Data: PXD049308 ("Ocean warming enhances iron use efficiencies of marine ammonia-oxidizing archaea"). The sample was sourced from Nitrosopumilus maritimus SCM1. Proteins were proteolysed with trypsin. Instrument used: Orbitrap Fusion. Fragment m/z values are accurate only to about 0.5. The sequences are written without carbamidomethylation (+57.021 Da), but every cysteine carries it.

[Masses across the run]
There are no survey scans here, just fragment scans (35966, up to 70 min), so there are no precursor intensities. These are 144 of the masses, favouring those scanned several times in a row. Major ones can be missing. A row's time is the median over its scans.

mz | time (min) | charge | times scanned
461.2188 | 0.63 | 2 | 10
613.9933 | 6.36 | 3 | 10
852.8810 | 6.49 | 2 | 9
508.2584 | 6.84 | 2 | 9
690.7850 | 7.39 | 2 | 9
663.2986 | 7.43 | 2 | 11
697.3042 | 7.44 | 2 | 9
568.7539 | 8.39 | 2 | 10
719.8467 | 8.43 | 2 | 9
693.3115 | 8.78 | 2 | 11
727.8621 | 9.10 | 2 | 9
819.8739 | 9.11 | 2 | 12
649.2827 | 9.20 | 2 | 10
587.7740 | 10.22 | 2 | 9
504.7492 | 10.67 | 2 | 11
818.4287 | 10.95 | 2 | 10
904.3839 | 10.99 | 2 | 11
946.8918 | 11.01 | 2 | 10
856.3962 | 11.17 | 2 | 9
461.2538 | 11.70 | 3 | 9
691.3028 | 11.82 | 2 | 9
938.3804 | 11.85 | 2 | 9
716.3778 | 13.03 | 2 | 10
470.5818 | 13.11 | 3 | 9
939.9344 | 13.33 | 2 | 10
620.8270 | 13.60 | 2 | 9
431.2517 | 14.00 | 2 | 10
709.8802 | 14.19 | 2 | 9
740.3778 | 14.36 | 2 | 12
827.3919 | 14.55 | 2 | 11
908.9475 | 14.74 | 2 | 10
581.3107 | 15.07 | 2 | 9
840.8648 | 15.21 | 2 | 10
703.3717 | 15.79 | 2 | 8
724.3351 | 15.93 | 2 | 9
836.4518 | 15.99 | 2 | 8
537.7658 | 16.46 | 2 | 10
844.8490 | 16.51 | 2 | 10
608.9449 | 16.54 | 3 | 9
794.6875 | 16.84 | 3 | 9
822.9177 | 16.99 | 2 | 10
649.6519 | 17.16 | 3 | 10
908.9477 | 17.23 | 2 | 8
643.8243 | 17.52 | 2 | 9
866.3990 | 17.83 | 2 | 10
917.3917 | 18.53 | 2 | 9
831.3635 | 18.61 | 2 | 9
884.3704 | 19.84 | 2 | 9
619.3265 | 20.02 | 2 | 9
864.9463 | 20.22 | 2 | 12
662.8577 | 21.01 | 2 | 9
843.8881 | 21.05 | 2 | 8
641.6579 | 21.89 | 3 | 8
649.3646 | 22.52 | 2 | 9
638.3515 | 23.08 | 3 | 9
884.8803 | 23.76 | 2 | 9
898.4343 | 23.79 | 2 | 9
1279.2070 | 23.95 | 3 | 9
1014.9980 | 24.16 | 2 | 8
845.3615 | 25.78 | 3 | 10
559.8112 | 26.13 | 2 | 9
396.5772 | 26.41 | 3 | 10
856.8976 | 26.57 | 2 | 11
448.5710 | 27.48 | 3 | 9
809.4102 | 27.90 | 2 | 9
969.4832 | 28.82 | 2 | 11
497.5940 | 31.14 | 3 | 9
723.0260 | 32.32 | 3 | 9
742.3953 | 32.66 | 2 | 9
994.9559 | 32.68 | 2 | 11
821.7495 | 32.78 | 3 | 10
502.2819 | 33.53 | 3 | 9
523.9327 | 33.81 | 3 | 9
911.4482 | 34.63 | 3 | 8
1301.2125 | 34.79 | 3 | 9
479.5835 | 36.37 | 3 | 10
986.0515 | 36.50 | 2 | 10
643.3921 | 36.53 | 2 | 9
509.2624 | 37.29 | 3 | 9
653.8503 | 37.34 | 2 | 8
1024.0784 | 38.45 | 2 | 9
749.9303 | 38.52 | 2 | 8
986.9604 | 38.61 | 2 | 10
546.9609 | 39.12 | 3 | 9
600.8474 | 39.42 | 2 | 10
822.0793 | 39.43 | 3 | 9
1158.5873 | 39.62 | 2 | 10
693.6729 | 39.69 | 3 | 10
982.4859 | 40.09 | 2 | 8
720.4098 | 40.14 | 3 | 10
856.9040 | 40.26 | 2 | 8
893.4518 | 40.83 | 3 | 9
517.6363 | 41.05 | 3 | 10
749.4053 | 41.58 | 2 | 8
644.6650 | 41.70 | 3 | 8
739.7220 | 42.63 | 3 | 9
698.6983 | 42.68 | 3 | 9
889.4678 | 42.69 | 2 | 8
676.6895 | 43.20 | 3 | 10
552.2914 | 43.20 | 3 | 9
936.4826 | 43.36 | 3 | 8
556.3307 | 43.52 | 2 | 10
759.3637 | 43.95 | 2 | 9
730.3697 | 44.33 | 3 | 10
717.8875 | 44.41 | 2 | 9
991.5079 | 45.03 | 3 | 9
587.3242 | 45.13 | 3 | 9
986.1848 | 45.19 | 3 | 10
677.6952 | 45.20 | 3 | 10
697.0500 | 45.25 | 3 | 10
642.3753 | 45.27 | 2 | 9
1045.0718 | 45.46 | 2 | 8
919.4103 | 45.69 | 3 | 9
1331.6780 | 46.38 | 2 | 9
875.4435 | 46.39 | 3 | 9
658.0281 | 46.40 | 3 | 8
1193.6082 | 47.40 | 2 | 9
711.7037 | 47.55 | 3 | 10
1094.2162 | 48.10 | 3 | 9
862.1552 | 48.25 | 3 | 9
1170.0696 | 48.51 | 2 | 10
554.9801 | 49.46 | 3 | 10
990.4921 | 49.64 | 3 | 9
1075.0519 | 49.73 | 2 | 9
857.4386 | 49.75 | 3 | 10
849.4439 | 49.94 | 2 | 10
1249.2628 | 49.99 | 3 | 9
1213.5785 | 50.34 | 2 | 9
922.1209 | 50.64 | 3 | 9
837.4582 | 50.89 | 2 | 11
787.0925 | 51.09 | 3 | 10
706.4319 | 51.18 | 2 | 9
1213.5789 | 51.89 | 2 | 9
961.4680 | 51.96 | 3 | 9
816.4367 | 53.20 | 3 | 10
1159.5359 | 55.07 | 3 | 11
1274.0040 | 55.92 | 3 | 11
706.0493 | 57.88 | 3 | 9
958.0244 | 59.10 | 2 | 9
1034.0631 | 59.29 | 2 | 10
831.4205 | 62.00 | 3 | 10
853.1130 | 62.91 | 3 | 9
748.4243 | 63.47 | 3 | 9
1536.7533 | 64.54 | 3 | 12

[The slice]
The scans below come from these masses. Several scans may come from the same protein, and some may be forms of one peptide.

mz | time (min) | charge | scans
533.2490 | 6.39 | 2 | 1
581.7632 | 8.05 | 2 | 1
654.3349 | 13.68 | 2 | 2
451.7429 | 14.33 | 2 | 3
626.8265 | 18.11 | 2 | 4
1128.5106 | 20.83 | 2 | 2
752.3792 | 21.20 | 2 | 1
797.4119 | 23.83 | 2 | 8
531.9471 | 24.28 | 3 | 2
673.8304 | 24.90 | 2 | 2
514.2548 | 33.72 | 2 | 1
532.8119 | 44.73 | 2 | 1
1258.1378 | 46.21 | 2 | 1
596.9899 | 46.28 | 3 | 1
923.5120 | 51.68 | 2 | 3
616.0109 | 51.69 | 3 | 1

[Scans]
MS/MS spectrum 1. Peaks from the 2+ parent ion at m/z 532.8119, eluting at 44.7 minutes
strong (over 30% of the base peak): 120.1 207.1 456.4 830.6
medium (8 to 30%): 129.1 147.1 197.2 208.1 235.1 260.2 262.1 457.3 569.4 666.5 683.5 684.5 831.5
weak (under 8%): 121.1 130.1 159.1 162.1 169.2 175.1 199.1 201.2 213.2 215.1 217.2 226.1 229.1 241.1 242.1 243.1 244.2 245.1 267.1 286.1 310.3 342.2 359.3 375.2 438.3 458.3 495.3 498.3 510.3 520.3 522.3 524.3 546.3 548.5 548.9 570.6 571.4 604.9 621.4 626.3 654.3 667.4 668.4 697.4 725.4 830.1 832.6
Leading candidate: SFFNLPVLK, near certain, 99%
Protein: Methyltransferase type 12 (Nmar_0106, A9A145)
What each peak is: 147.1 is y1, 260.2 is y2, 359.3 is y3, 456.4 is y4, 569.4 is y5, 683.5 is y6, 830.6 is y7, 235.1 is b2, 129.1 is y1-H2O, 438.3 is y4-H2O, 666.5 is y6-NH3, 217.2 is b2-H2O, 207.1 is a2, 120.1 is immonium F, 457.3 is y4+i, 684.5 is y6+i, 831.5 is y7+i

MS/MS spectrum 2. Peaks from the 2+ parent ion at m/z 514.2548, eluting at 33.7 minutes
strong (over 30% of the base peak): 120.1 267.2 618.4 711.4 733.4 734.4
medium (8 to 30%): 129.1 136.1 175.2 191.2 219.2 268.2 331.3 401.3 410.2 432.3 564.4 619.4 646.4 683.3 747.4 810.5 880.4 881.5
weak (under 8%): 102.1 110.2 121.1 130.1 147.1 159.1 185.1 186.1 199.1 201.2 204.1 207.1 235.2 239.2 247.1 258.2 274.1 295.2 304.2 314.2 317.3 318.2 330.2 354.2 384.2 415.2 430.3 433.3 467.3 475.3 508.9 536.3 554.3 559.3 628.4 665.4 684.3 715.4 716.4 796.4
Leading candidate: FFDWTGVR, near certain, 99%
Protein: Methyltransferase type 12 (Nmar_0106, A9A145)
What each peak is: 175.2 is y1, 274.1 is y2, 331.3 is y3, 432.3 is y4, 618.4 is y5, 733.4 is y6, 880.4 is y7, 295.2 is b2, 410.2 is b3, 314.2 is y3-NH3, 415.2 is y4-NH3, 715.4 is y6-H2O, 267.2 is a2, 159.1 is immonium W, 433.3 is y4+i, 619.4 is y5+i, 734.4 is y6+i, 881.5 is y7+i

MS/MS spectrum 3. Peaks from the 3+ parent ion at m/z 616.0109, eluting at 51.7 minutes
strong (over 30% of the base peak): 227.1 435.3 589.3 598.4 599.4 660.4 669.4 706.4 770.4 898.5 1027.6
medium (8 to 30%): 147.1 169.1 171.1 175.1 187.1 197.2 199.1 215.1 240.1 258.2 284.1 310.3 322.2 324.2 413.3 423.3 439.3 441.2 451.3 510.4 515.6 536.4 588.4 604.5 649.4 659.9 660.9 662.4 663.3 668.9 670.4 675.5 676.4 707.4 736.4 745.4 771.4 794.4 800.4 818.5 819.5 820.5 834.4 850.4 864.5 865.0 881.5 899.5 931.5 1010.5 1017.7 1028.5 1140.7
Leading candidate: LGLPEPVIEQTAYLFR, near certain, 99%
Protein: Transcription factor TFIIB cyclin-related (Nmar_0979, A9A3E3)
What each peak is: 175.1 is y1, 322.2 is y2, 435.3 is y3, 598.4 is y4, 669.4 is y5, 770.4 is y6, 898.5 is y7, 1027.6 is y8, 1140.7 is y9, 668.9 is y11(2+), 171.1 is b2, 284.1 is b3, 510.4 is b5, 819.5 is b8, 881.5 is y7-NH3, 1010.5 is y8-NH3, 589.3 is b11(2+) or b6-H2O, 706.4 is b7 or b13(2+), 599.4 is y4+i, 670.4 is y5+i, 771.4 is y6+i, 820.5 is b8+i, 899.5 is y7+i, 1028.5 is y8+i

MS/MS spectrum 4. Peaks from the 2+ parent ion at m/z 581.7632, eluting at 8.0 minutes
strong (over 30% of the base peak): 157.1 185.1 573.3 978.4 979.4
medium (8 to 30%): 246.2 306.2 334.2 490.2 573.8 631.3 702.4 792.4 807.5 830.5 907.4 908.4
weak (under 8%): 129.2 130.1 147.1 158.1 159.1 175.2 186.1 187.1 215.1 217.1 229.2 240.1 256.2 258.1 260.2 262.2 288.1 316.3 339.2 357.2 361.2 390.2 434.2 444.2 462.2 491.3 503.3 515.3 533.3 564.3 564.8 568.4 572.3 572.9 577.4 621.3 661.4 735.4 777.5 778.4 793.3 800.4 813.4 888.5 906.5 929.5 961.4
Leading candidate: AIADGNMEDAR, near certain, 99%
Protein: Flap endonuclease 1 (fen, A9A4B0)
What each peak is: 175.2 is y1, 246.2 is y2, 361.2 is y3, 490.2 is y4, 621.3 is y5, 735.4 is y6, 792.4 is y7, 907.4 is y8, 978.4 is y9, 185.1 is b2, 256.2 is b3, 229.2 is y2-NH3, 961.4 is y9-NH3, 157.1 is a2, 491.3 is y4+i, 793.3 is y7+i, 908.4 is y8+i, 979.4 is y9+i

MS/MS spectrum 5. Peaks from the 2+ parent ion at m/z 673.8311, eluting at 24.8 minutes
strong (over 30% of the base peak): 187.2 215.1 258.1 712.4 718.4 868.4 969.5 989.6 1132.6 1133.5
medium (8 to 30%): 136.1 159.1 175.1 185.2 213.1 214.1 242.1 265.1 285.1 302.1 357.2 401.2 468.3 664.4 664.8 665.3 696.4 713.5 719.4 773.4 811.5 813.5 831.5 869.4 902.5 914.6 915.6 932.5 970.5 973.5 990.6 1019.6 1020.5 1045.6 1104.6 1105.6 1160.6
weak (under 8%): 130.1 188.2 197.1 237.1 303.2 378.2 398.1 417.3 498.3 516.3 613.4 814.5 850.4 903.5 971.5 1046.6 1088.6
Leading candidate: WDMTTPVVNGAR, near certain, 99%
Protein: pyridoxal 5'-phosphate synthase (glutamine hydrolyzing) (Nmar_1479, A9A4S1)
What each peak is: 175.1 is y1, 303.2 is y3, 417.3 is y4, 516.3 is y5, 712.4 is y7, 357.2 is y7(2+), 813.5 is y8, 914.6 is y9, 1045.6 is y10, 1160.6 is y11, 302.1 is b2, 831.5 is b7, 498.3 is y5-H2O, 902.5 is a8, 664.8 is prec-H2O(2+), 713.5 is y7+i, 814.5 is y8+i, 915.6 is y9+i, 1046.6 is y10+i

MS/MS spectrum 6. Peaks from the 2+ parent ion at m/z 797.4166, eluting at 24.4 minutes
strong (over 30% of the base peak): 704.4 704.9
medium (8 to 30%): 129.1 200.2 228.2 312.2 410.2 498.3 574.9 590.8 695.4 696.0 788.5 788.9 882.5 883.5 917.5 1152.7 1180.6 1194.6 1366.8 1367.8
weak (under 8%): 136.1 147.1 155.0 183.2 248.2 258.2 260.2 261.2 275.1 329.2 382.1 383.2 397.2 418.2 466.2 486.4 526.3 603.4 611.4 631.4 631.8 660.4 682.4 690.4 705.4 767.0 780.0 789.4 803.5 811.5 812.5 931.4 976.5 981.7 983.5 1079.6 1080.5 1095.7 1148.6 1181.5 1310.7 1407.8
Leading candidate: GEPGTGNVAEAITHIK, near certain, 99%
Protein: pyridoxal 5'-phosphate synthase (glutamine hydrolyzing) (Nmar_1479, A9A4S1)
What each peak is: 147.1 is y1, 260.2 is y2, 397.2 is y3, 498.3 is y4, 611.4 is y5, 682.4 is y6, 811.5 is y7, 882.5 is y8, 981.7 is y9, 1095.7 is y10, 1152.7 is y11, 1310.7 is y13, 1407.8 is y14, 704.4 is y14(2+), 983.5 is b11, 129.1 is y1-H2O, 1079.6 is b12-NH3, 1180.6 is b13-NH3, 695.4 is b8-NH3 or y14-H2O(2+), 788.5 is prec-H2O(2+), 883.5 is y8+i, 1080.5 is b12-NH3+i, 1181.5 is b13-NH3+i

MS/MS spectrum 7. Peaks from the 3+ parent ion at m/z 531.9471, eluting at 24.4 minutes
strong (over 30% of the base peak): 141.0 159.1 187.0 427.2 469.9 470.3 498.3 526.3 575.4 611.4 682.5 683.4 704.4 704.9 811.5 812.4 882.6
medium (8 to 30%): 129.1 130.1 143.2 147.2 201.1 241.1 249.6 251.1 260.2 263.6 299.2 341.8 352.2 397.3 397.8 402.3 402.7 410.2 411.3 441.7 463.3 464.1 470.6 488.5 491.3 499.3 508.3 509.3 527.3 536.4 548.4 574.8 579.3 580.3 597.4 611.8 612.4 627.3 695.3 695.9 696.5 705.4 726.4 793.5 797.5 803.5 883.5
Same neutral mass as scan 6, in a different charge state and at about the same time. Shared peaks include scan 6's y2, y3, y4, y5, y6, y7, y8 and y14(2+).
Leading candidate: GEPGTGNVAEAITHIK, near certain, 99%
Protein: pyridoxal 5'-phosphate synthase (glutamine hydrolyzing) (Nmar_1479, A9A4S1)
What each peak is: 147.2 is y1, 260.2 is y2, 397.3 is y3, 498.3 is y4, 611.4 is y5, 682.5 is y6, 341.8 is y6(2+), 811.5 is y7, 882.6 is y8, 441.7 is y8(2+), 491.3 is y9(2+), 548.4 is y10(2+), 627.3 is y12(2+), 704.4 is y14(2+), 470.3 is y14(3+), 187.0 is b2, 129.1 is y1-H2O, 793.5 is y7-H2O, 159.1 is a2, 526.3 is prec-H2O(3+), 683.4 is y6+i, 812.4 is y7+i, 883.5 is y8+i

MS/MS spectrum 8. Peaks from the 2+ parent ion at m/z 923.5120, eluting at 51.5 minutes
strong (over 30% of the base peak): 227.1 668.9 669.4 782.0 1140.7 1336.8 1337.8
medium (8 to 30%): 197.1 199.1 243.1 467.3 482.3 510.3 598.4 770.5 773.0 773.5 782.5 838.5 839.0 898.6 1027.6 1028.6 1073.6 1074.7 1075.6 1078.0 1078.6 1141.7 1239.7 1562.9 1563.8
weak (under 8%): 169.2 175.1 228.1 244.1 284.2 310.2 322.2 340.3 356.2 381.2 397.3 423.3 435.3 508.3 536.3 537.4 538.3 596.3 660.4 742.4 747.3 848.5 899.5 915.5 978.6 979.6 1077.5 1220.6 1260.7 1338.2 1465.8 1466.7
The same neutral mass as scan 3, in a different charge state and at about the same time. Recurring here: scan 3's y3, y4, y5, y6, y7, y8, y9 and y11(2+).
Leading candidate: LGLPEPVIEQTAYLFR, near certain, 99%
Protein: Transcription factor TFIIB cyclin-related (Nmar_0979, A9A3E3)
What each peak is: 175.1 is y1, 322.2 is y2, 435.3 is y3, 598.4 is y4, 669.4 is y5, 770.5 is y6, 898.6 is y7, 1027.6 is y8, 1140.7 is y9, 1239.7 is y10, 1336.8 is y11, 668.9 is y11(2+), 1465.8 is y12, 1562.9 is y13, 782.0 is y13(2+), 838.5 is y14(2+), 284.2 is b3, 381.2 is b4, 510.3 is b5, 773.0 is y13-H2O(2+), 482.3 is a5, 899.5 is y7+i, 1028.6 is y8+i, 1141.7 is y9+i, 1337.8 is y11+i, 1466.7 is y12+i, 1563.8 is y13+i

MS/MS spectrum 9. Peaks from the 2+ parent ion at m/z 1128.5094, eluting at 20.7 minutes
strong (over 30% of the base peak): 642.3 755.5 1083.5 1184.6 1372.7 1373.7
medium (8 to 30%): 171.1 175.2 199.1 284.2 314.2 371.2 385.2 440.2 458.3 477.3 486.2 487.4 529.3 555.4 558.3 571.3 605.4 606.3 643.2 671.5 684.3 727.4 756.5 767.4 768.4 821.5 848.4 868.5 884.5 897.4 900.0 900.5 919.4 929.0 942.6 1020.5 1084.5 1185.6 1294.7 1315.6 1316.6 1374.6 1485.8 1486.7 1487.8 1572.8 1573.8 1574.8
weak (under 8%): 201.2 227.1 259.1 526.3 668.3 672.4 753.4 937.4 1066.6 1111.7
Leading candidate: VVDSGPESLGMTGEEYQTNSR, near certain, 99%
Protein: Transcription factor TFIIB cyclin-related (Nmar_0979, A9A3E3)
What each peak is: 175.2 is y1, 477.3 is y4, 605.4 is y5, 768.4 is y6, 897.4 is y7, 1083.5 is y9, 1184.6 is y10, 1315.6 is y11, 1372.7 is y12, 1485.8 is y13, 1572.8 is y14, 900.0 is y16(2+), 199.1 is b2, 314.2 is b3, 458.3 is b5, 555.4 is b6, 684.3 is b7, 884.5 is b9, 1066.6 is y9-NH3, 1020.5 is y19-H2O(2+), 753.4 is b8-H2O, 171.1 is a2, 606.3 is y5+i, 1084.5 is y9+i, 1185.6 is y10+i, 1316.6 is y11+i, 1373.7 is y12+i, 1486.7 is y13+i

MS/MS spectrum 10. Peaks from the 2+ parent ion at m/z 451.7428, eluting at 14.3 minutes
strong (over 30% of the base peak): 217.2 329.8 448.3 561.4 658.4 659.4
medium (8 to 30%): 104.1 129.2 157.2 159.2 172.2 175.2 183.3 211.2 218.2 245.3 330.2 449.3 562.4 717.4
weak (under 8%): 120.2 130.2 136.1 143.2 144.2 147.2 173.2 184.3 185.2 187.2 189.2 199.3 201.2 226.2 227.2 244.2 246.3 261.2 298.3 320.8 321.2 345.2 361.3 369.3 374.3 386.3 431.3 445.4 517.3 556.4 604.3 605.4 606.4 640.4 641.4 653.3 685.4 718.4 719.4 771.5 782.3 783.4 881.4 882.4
Leading candidate: MLPLSGER, near certain, 99%
Protein: pyridoxal 5'-phosphate synthase (glutamine hydrolyzing) (Nmar_1479, A9A4S1)
What each peak is: 175.2 is y1, 361.3 is y3, 448.3 is y4, 561.4 is y5, 658.4 is y6, 329.8 is y6(2+), 771.5 is y7, 386.3 is y7(2+), 245.3 is b2, 157.2 is y1-H2O, 431.3 is y4-NH3, 640.4 is y6-H2O, 641.4 is y6-NH3, 217.2 is a2, 449.3 is y4+i, 562.4 is y5+i, 659.4 is y6+i

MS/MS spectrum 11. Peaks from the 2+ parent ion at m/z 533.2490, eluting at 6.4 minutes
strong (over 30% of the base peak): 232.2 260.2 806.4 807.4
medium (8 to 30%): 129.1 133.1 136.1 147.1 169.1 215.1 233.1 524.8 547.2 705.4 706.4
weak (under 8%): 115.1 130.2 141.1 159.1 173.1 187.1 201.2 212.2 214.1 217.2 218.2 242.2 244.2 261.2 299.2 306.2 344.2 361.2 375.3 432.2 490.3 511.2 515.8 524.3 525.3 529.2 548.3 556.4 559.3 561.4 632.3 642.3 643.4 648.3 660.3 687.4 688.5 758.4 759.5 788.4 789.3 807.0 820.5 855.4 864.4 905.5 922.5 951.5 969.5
Leading candidate: CVTGSADDIK, near certain, 99%
Protein: Methyltransferase type 12 (Nmar_0106, A9A145)
What each peak is: 147.1 is y1, 375.3 is y3, 490.3 is y4, 561.4 is y5, 648.3 is y6, 705.4 is y7, 806.4 is y8, 905.5 is y9, 361.2 is b3, 129.1 is y1-H2O, 687.4 is y7-H2O, 133.1 is a1, 232.2 is a2, 260.2 is y2 or b2, 524.3 is prec-H2O(2+), 706.4 is y7+i

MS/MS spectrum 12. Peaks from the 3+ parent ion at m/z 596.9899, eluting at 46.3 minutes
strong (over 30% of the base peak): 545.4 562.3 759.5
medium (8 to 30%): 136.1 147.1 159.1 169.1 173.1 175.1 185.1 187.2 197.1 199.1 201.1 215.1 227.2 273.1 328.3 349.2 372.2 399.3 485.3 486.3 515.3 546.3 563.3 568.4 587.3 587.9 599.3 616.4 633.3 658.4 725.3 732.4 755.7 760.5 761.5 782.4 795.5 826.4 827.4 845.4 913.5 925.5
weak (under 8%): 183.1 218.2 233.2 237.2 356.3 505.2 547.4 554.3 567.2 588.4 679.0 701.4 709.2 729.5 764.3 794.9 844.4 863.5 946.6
Leading candidate: IIEEIMDSVTIPVMAK, near certain, 99%
Protein: pyridoxal 5'-phosphate synthase (glutamine hydrolyzing) (Nmar_1479, A9A4S1)
What each peak is: 147.1 is y1, 218.2 is y2, 349.2 is y3, 175.1 is y3(2+), 545.4 is y5, 273.1 is y5(2+), 658.4 is y6, 759.5 is y7, 227.2 is b2, 356.3 is b3, 485.3 is b4, 729.5 is b6, 844.4 is b7, 201.1 is y2-NH3, 826.4 is b7-H2O, 913.5 is b8-H2O, 199.1 is a2, 328.3 is a3, 701.4 is a6, 546.3 is y5+i, 760.5 is y7+i, 827.4 is b7-H2O+i

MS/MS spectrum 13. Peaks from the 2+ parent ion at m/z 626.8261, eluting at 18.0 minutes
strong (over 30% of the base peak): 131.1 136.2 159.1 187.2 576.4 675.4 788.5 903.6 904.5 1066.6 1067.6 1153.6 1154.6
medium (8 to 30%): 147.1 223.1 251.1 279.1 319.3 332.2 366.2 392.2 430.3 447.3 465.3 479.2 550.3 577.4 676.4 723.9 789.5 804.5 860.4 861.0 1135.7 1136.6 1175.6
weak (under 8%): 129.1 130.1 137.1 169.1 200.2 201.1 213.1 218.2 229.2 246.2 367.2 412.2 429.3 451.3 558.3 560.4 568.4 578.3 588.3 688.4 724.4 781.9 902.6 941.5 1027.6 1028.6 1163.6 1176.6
Leading candidate: VSYDIVEQTAK, near certain, 99%
Protein: pyridoxal 5'-phosphate synthase (glutamine hydrolyzing) (Nmar_1479, A9A4S1)
What each peak is: 147.1 is y1, 218.2 is y2, 319.3 is y3, 447.3 is y4, 576.4 is y5, 675.4 is y6, 788.5 is y7, 903.6 is y8, 1066.6 is y9, 1153.6 is y10, 187.2 is b2, 465.3 is b4, 578.3 is b5, 129.1 is y1-H2O, 200.2 is y2-H2O, 429.3 is y4-H2O, 430.3 is y4-NH3, 558.3 is y5-H2O, 1135.7 is y10-H2O, 1136.6 is y10-NH3, 568.4 is y10-H2O(2+), 169.1 is b2-H2O, 332.2 is b3-H2O, 560.4 is b5-H2O, 159.1 is a2, 136.2 is immonium Y, 676.4 is y6+i, 789.5 is y7+i, 904.5 is y8+i, 1067.6 is y9+i, 1154.6 is y10+i

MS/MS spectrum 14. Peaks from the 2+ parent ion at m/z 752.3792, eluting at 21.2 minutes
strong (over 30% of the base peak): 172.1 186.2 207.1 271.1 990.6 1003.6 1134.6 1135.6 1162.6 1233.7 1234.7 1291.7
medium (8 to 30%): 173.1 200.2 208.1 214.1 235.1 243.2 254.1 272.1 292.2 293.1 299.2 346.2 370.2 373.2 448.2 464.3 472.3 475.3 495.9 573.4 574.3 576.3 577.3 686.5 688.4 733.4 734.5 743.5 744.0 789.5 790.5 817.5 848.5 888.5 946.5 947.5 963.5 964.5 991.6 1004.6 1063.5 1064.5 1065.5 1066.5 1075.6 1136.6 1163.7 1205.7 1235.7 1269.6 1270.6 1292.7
Leading candidate: NGVVMDVTNVEQAK, near certain, 99%
Protein: pyridoxal 5'-phosphate synthase (glutamine hydrolyzing) (Nmar_1479, A9A4S1)
What each peak is: 346.2 is y3, 475.3 is y4, 574.3 is y5, 688.4 is y6, 789.5 is y7, 888.5 is y8, 1003.6 is y9, 1134.6 is y10, 1233.7 is y11, 172.1 is b2, 271.1 is b3, 370.2 is b4, 200.2 is y2-H2O, 254.1 is b3-NH3, 1269.6 is b12-NH3, 243.2 is a3, 743.5 is prec-H2O(2+), 1004.6 is y9+i, 1135.6 is y10+i, 1234.7 is y11+i, 1270.6 is b12-NH3+i

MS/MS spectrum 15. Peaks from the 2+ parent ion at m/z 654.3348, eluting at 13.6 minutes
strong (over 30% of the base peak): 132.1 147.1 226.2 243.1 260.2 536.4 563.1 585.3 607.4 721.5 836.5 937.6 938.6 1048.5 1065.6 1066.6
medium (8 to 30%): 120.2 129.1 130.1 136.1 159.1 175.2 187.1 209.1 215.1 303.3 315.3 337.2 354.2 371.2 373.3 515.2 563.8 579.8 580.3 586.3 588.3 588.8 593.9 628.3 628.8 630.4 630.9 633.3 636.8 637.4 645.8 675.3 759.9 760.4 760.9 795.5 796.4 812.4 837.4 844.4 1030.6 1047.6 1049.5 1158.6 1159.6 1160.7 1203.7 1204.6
Leading candidate: NQQTDNAYLIK, near certain, 99%
Protein: Methyltransferase type 12 (Nmar_0106, A9A145)
What each peak is: 147.1 is y1, 260.2 is y2, 373.3 is y3, 536.4 is y4, 607.4 is y5, 721.5 is y6, 836.5 is y7, 937.6 is y8, 1065.6 is y9, 243.1 is b2, 371.2 is b3, 1048.5 is b9, 129.1 is y1-H2O, 1047.6 is y9-H2O, 226.2 is b2-NH3, 354.2 is b3-NH3, 1030.6 is b9-H2O, 215.1 is a2, 136.1 is immonium Y, 837.4 is y7+i, 938.6 is y8+i, 1049.5 is b9+i, 1066.6 is y9+i

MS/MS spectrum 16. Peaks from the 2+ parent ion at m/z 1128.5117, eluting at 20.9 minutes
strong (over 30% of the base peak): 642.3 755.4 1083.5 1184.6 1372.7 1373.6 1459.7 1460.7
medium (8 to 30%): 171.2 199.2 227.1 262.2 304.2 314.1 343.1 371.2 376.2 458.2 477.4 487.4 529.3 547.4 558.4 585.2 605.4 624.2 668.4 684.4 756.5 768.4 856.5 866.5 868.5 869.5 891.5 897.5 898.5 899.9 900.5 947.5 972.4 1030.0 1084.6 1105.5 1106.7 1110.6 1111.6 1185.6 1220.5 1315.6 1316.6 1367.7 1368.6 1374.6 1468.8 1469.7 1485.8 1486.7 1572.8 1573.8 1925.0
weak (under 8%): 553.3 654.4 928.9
Same precursor as scan 9 and at about the same time. Recurring here: scan 9's y7, y9, y10, y11, y12, y13, y14 and y16(2+).
Leading candidate: VVDSGPESLGMTGEEYQTNSR, near certain, 99%
Protein: Transcription factor TFIIB cyclin-related (Nmar_0979, A9A3E3)
What each peak is: 262.2 is y2, 376.2 is y3, 477.4 is y4, 605.4 is y5, 768.4 is y6, 897.5 is y7, 1083.5 is y9, 1184.6 is y10, 1315.6 is y11, 1372.7 is y12, 1485.8 is y13, 1572.8 is y14, 899.9 is y16(2+), 928.9 is y17(2+), 199.2 is b2, 314.1 is b3, 458.2 is b5, 684.4 is b7, 1468.8 is y13-NH3, 1925.0 is y18-H2O, 866.5 is b9-H2O, 171.2 is a2, 856.5 is a9, 898.5 is y7+i, 1084.6 is y9+i, 1185.6 is y10+i, 1316.6 is y11+i, 1373.6 is y12+i, 1469.7 is y13-NH3+i, 1486.7 is y13+i, 1573.8 is y14+i

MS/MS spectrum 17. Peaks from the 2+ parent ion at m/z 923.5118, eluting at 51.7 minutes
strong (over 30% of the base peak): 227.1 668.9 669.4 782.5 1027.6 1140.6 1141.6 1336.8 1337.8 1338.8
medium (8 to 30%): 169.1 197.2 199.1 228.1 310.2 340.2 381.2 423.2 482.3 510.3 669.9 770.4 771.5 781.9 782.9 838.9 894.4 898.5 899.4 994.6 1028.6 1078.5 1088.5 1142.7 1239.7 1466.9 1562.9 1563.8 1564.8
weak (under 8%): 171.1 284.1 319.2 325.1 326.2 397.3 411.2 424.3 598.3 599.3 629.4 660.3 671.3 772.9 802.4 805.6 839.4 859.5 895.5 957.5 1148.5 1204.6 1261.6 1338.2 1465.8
The same precursor as scan 8 and at about the same time. The peaks in common include that scan's y8, y9, y10, y11, y11(2+), y12, y13 and y13(2+).
Leading candidate: LGLPEPVIEQTAYLFR, near certain, 99%
Protein: Transcription factor TFIIB cyclin-related (Nmar_0979, A9A3E3)
What each peak is: 598.3 is y4, 669.4 is y5, 770.4 is y6, 898.5 is y7, 1027.6 is y8, 1140.6 is y9, 1239.7 is y10, 1336.8 is y11, 668.9 is y11(2+), 1465.8 is y12, 1562.9 is y13, 781.9 is y13(2+), 171.1 is b2, 284.1 is b3, 381.2 is b4, 510.3 is b5, 772.9 is y13-H2O(2+), 482.3 is a5, 899.4 is y7+i, 1028.6 is y8+i, 1337.8 is y11+i, 1563.8 is y13+i

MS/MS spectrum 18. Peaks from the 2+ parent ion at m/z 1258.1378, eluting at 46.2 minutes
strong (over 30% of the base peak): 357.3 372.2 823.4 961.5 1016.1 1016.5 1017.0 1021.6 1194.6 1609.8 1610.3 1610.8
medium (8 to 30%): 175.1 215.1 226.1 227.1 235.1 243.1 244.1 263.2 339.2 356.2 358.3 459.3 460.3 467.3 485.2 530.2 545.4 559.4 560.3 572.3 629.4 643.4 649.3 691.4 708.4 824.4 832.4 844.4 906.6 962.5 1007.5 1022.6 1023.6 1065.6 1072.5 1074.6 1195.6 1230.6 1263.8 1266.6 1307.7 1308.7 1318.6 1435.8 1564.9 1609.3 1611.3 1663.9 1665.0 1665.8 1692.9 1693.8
Leading candidate: LEEIPQIQEQLEEIDYQEIR, near certain, 99%
Protein: Flap endonuclease 1 (fen, A9A4B0)
What each peak is: 175.1 is y1, 545.4 is y4, 708.4 is y5, 823.4 is y6, 1065.6 is y8, 1194.6 is y9, 1307.7 is y10, 1435.8 is y11, 1564.9 is y12, 1016.1 is y16(2+), 1072.5 is y17(2+), 243.1 is b2, 372.2 is b3, 485.2 is b4, 691.4 is y5-NH3, 226.1 is b2-NH3, 467.3 is b4-H2O, 215.1 is a2, 1692.9 is b14 or y13, 824.4 is y6+i, 1195.6 is y9+i, 1308.7 is y10+i

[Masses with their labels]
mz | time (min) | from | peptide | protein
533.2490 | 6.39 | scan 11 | CVTGSADDIK | Methyltransferase type 12 (A9A145)
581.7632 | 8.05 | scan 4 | AIADGNMEDAR | fen
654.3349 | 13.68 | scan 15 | NQQTDNAYLIK | Methyltransferase type 12 (A9A145)
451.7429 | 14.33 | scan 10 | MLPLSGER | pyridoxal 5'-phosphate synthase (glutamine hydrolyzing) (A9A4S1)
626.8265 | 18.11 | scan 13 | VSYDIVEQTAK | pyridoxal 5'-phosphate synthase (glutamine hydrolyzing) (A9A4S1)
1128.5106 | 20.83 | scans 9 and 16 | VVDSGPESLGMTGEEYQTNSR | Transcription factor TFIIB cyclin-related (A9A3E3)
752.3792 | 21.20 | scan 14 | NGVVMDVTNVEQAK | pyridoxal 5'-phosphate synthase (glutamine hydrolyzing) (A9A4S1)
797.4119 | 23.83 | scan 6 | GEPGTGNVAEAITHIK | pyridoxal 5'-phosphate synthase (glutamine hydrolyzing) (A9A4S1)
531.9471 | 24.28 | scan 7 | GEPGTGNVAEAITHIK | pyridoxal 5'-phosphate synthase (glutamine hydrolyzing) (A9A4S1)
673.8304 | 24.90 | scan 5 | WDMTTPVVNGAR | pyridoxal 5'-phosphate synthase (glutamine hydrolyzing) (A9A4S1)
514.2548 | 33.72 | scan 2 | FFDWTGVR | Methyltransferase type 12 (A9A145)
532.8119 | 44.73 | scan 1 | SFFNLPVLK | Methyltransferase type 12 (A9A145)
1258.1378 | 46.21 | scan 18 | LEEIPQIQEQLEEIDYQEIR | fen
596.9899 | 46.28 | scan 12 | IIEEIMDSVTIPVMAK | pyridoxal 5'-phosphate synthase (glutamine hydrolyzing) (A9A4S1)
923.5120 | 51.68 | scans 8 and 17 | LGLPEPVIEQTAYLFR | Transcription factor TFIIB cyclin-related (A9A3E3)
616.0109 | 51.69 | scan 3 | LGLPEPVIEQTAYLFR | Transcription factor TFIIB cyclin-related (A9A3E3)

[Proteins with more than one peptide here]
- Scans 1, 2, 11 and 15: 4 peptides of Methyltransferase type 12 (Nmar_0106, A9A145). These scans cover residues 30-38, 78-88, 97-104 and 168-177 of its 306 residues.
- Scans 3, 8, 9, 16 and 17: 2 peptides of Transcription factor TFIIB cyclin-related (Nmar_0979, A9A3E3). These scans cover residues 38-58 and 129-144 of its 303 residues.
- Scans 4 and 18: 2 peptides of Flap endonuclease 1 (fen, A9A4B0). These scans cover residues 108-118 and 260-279 of its 340 residues.
- Scans 5, 6, 7, 10, 12, 13 and 14: 6 peptides of pyridoxal 5'-phosphate synthase (glutamine hydrolyzing) (Nmar_1479, A9A4S1). These scans cover residues 1-8, 41-54, 88-103, 141-152, 172-187 and 217-227 of its 322 residues.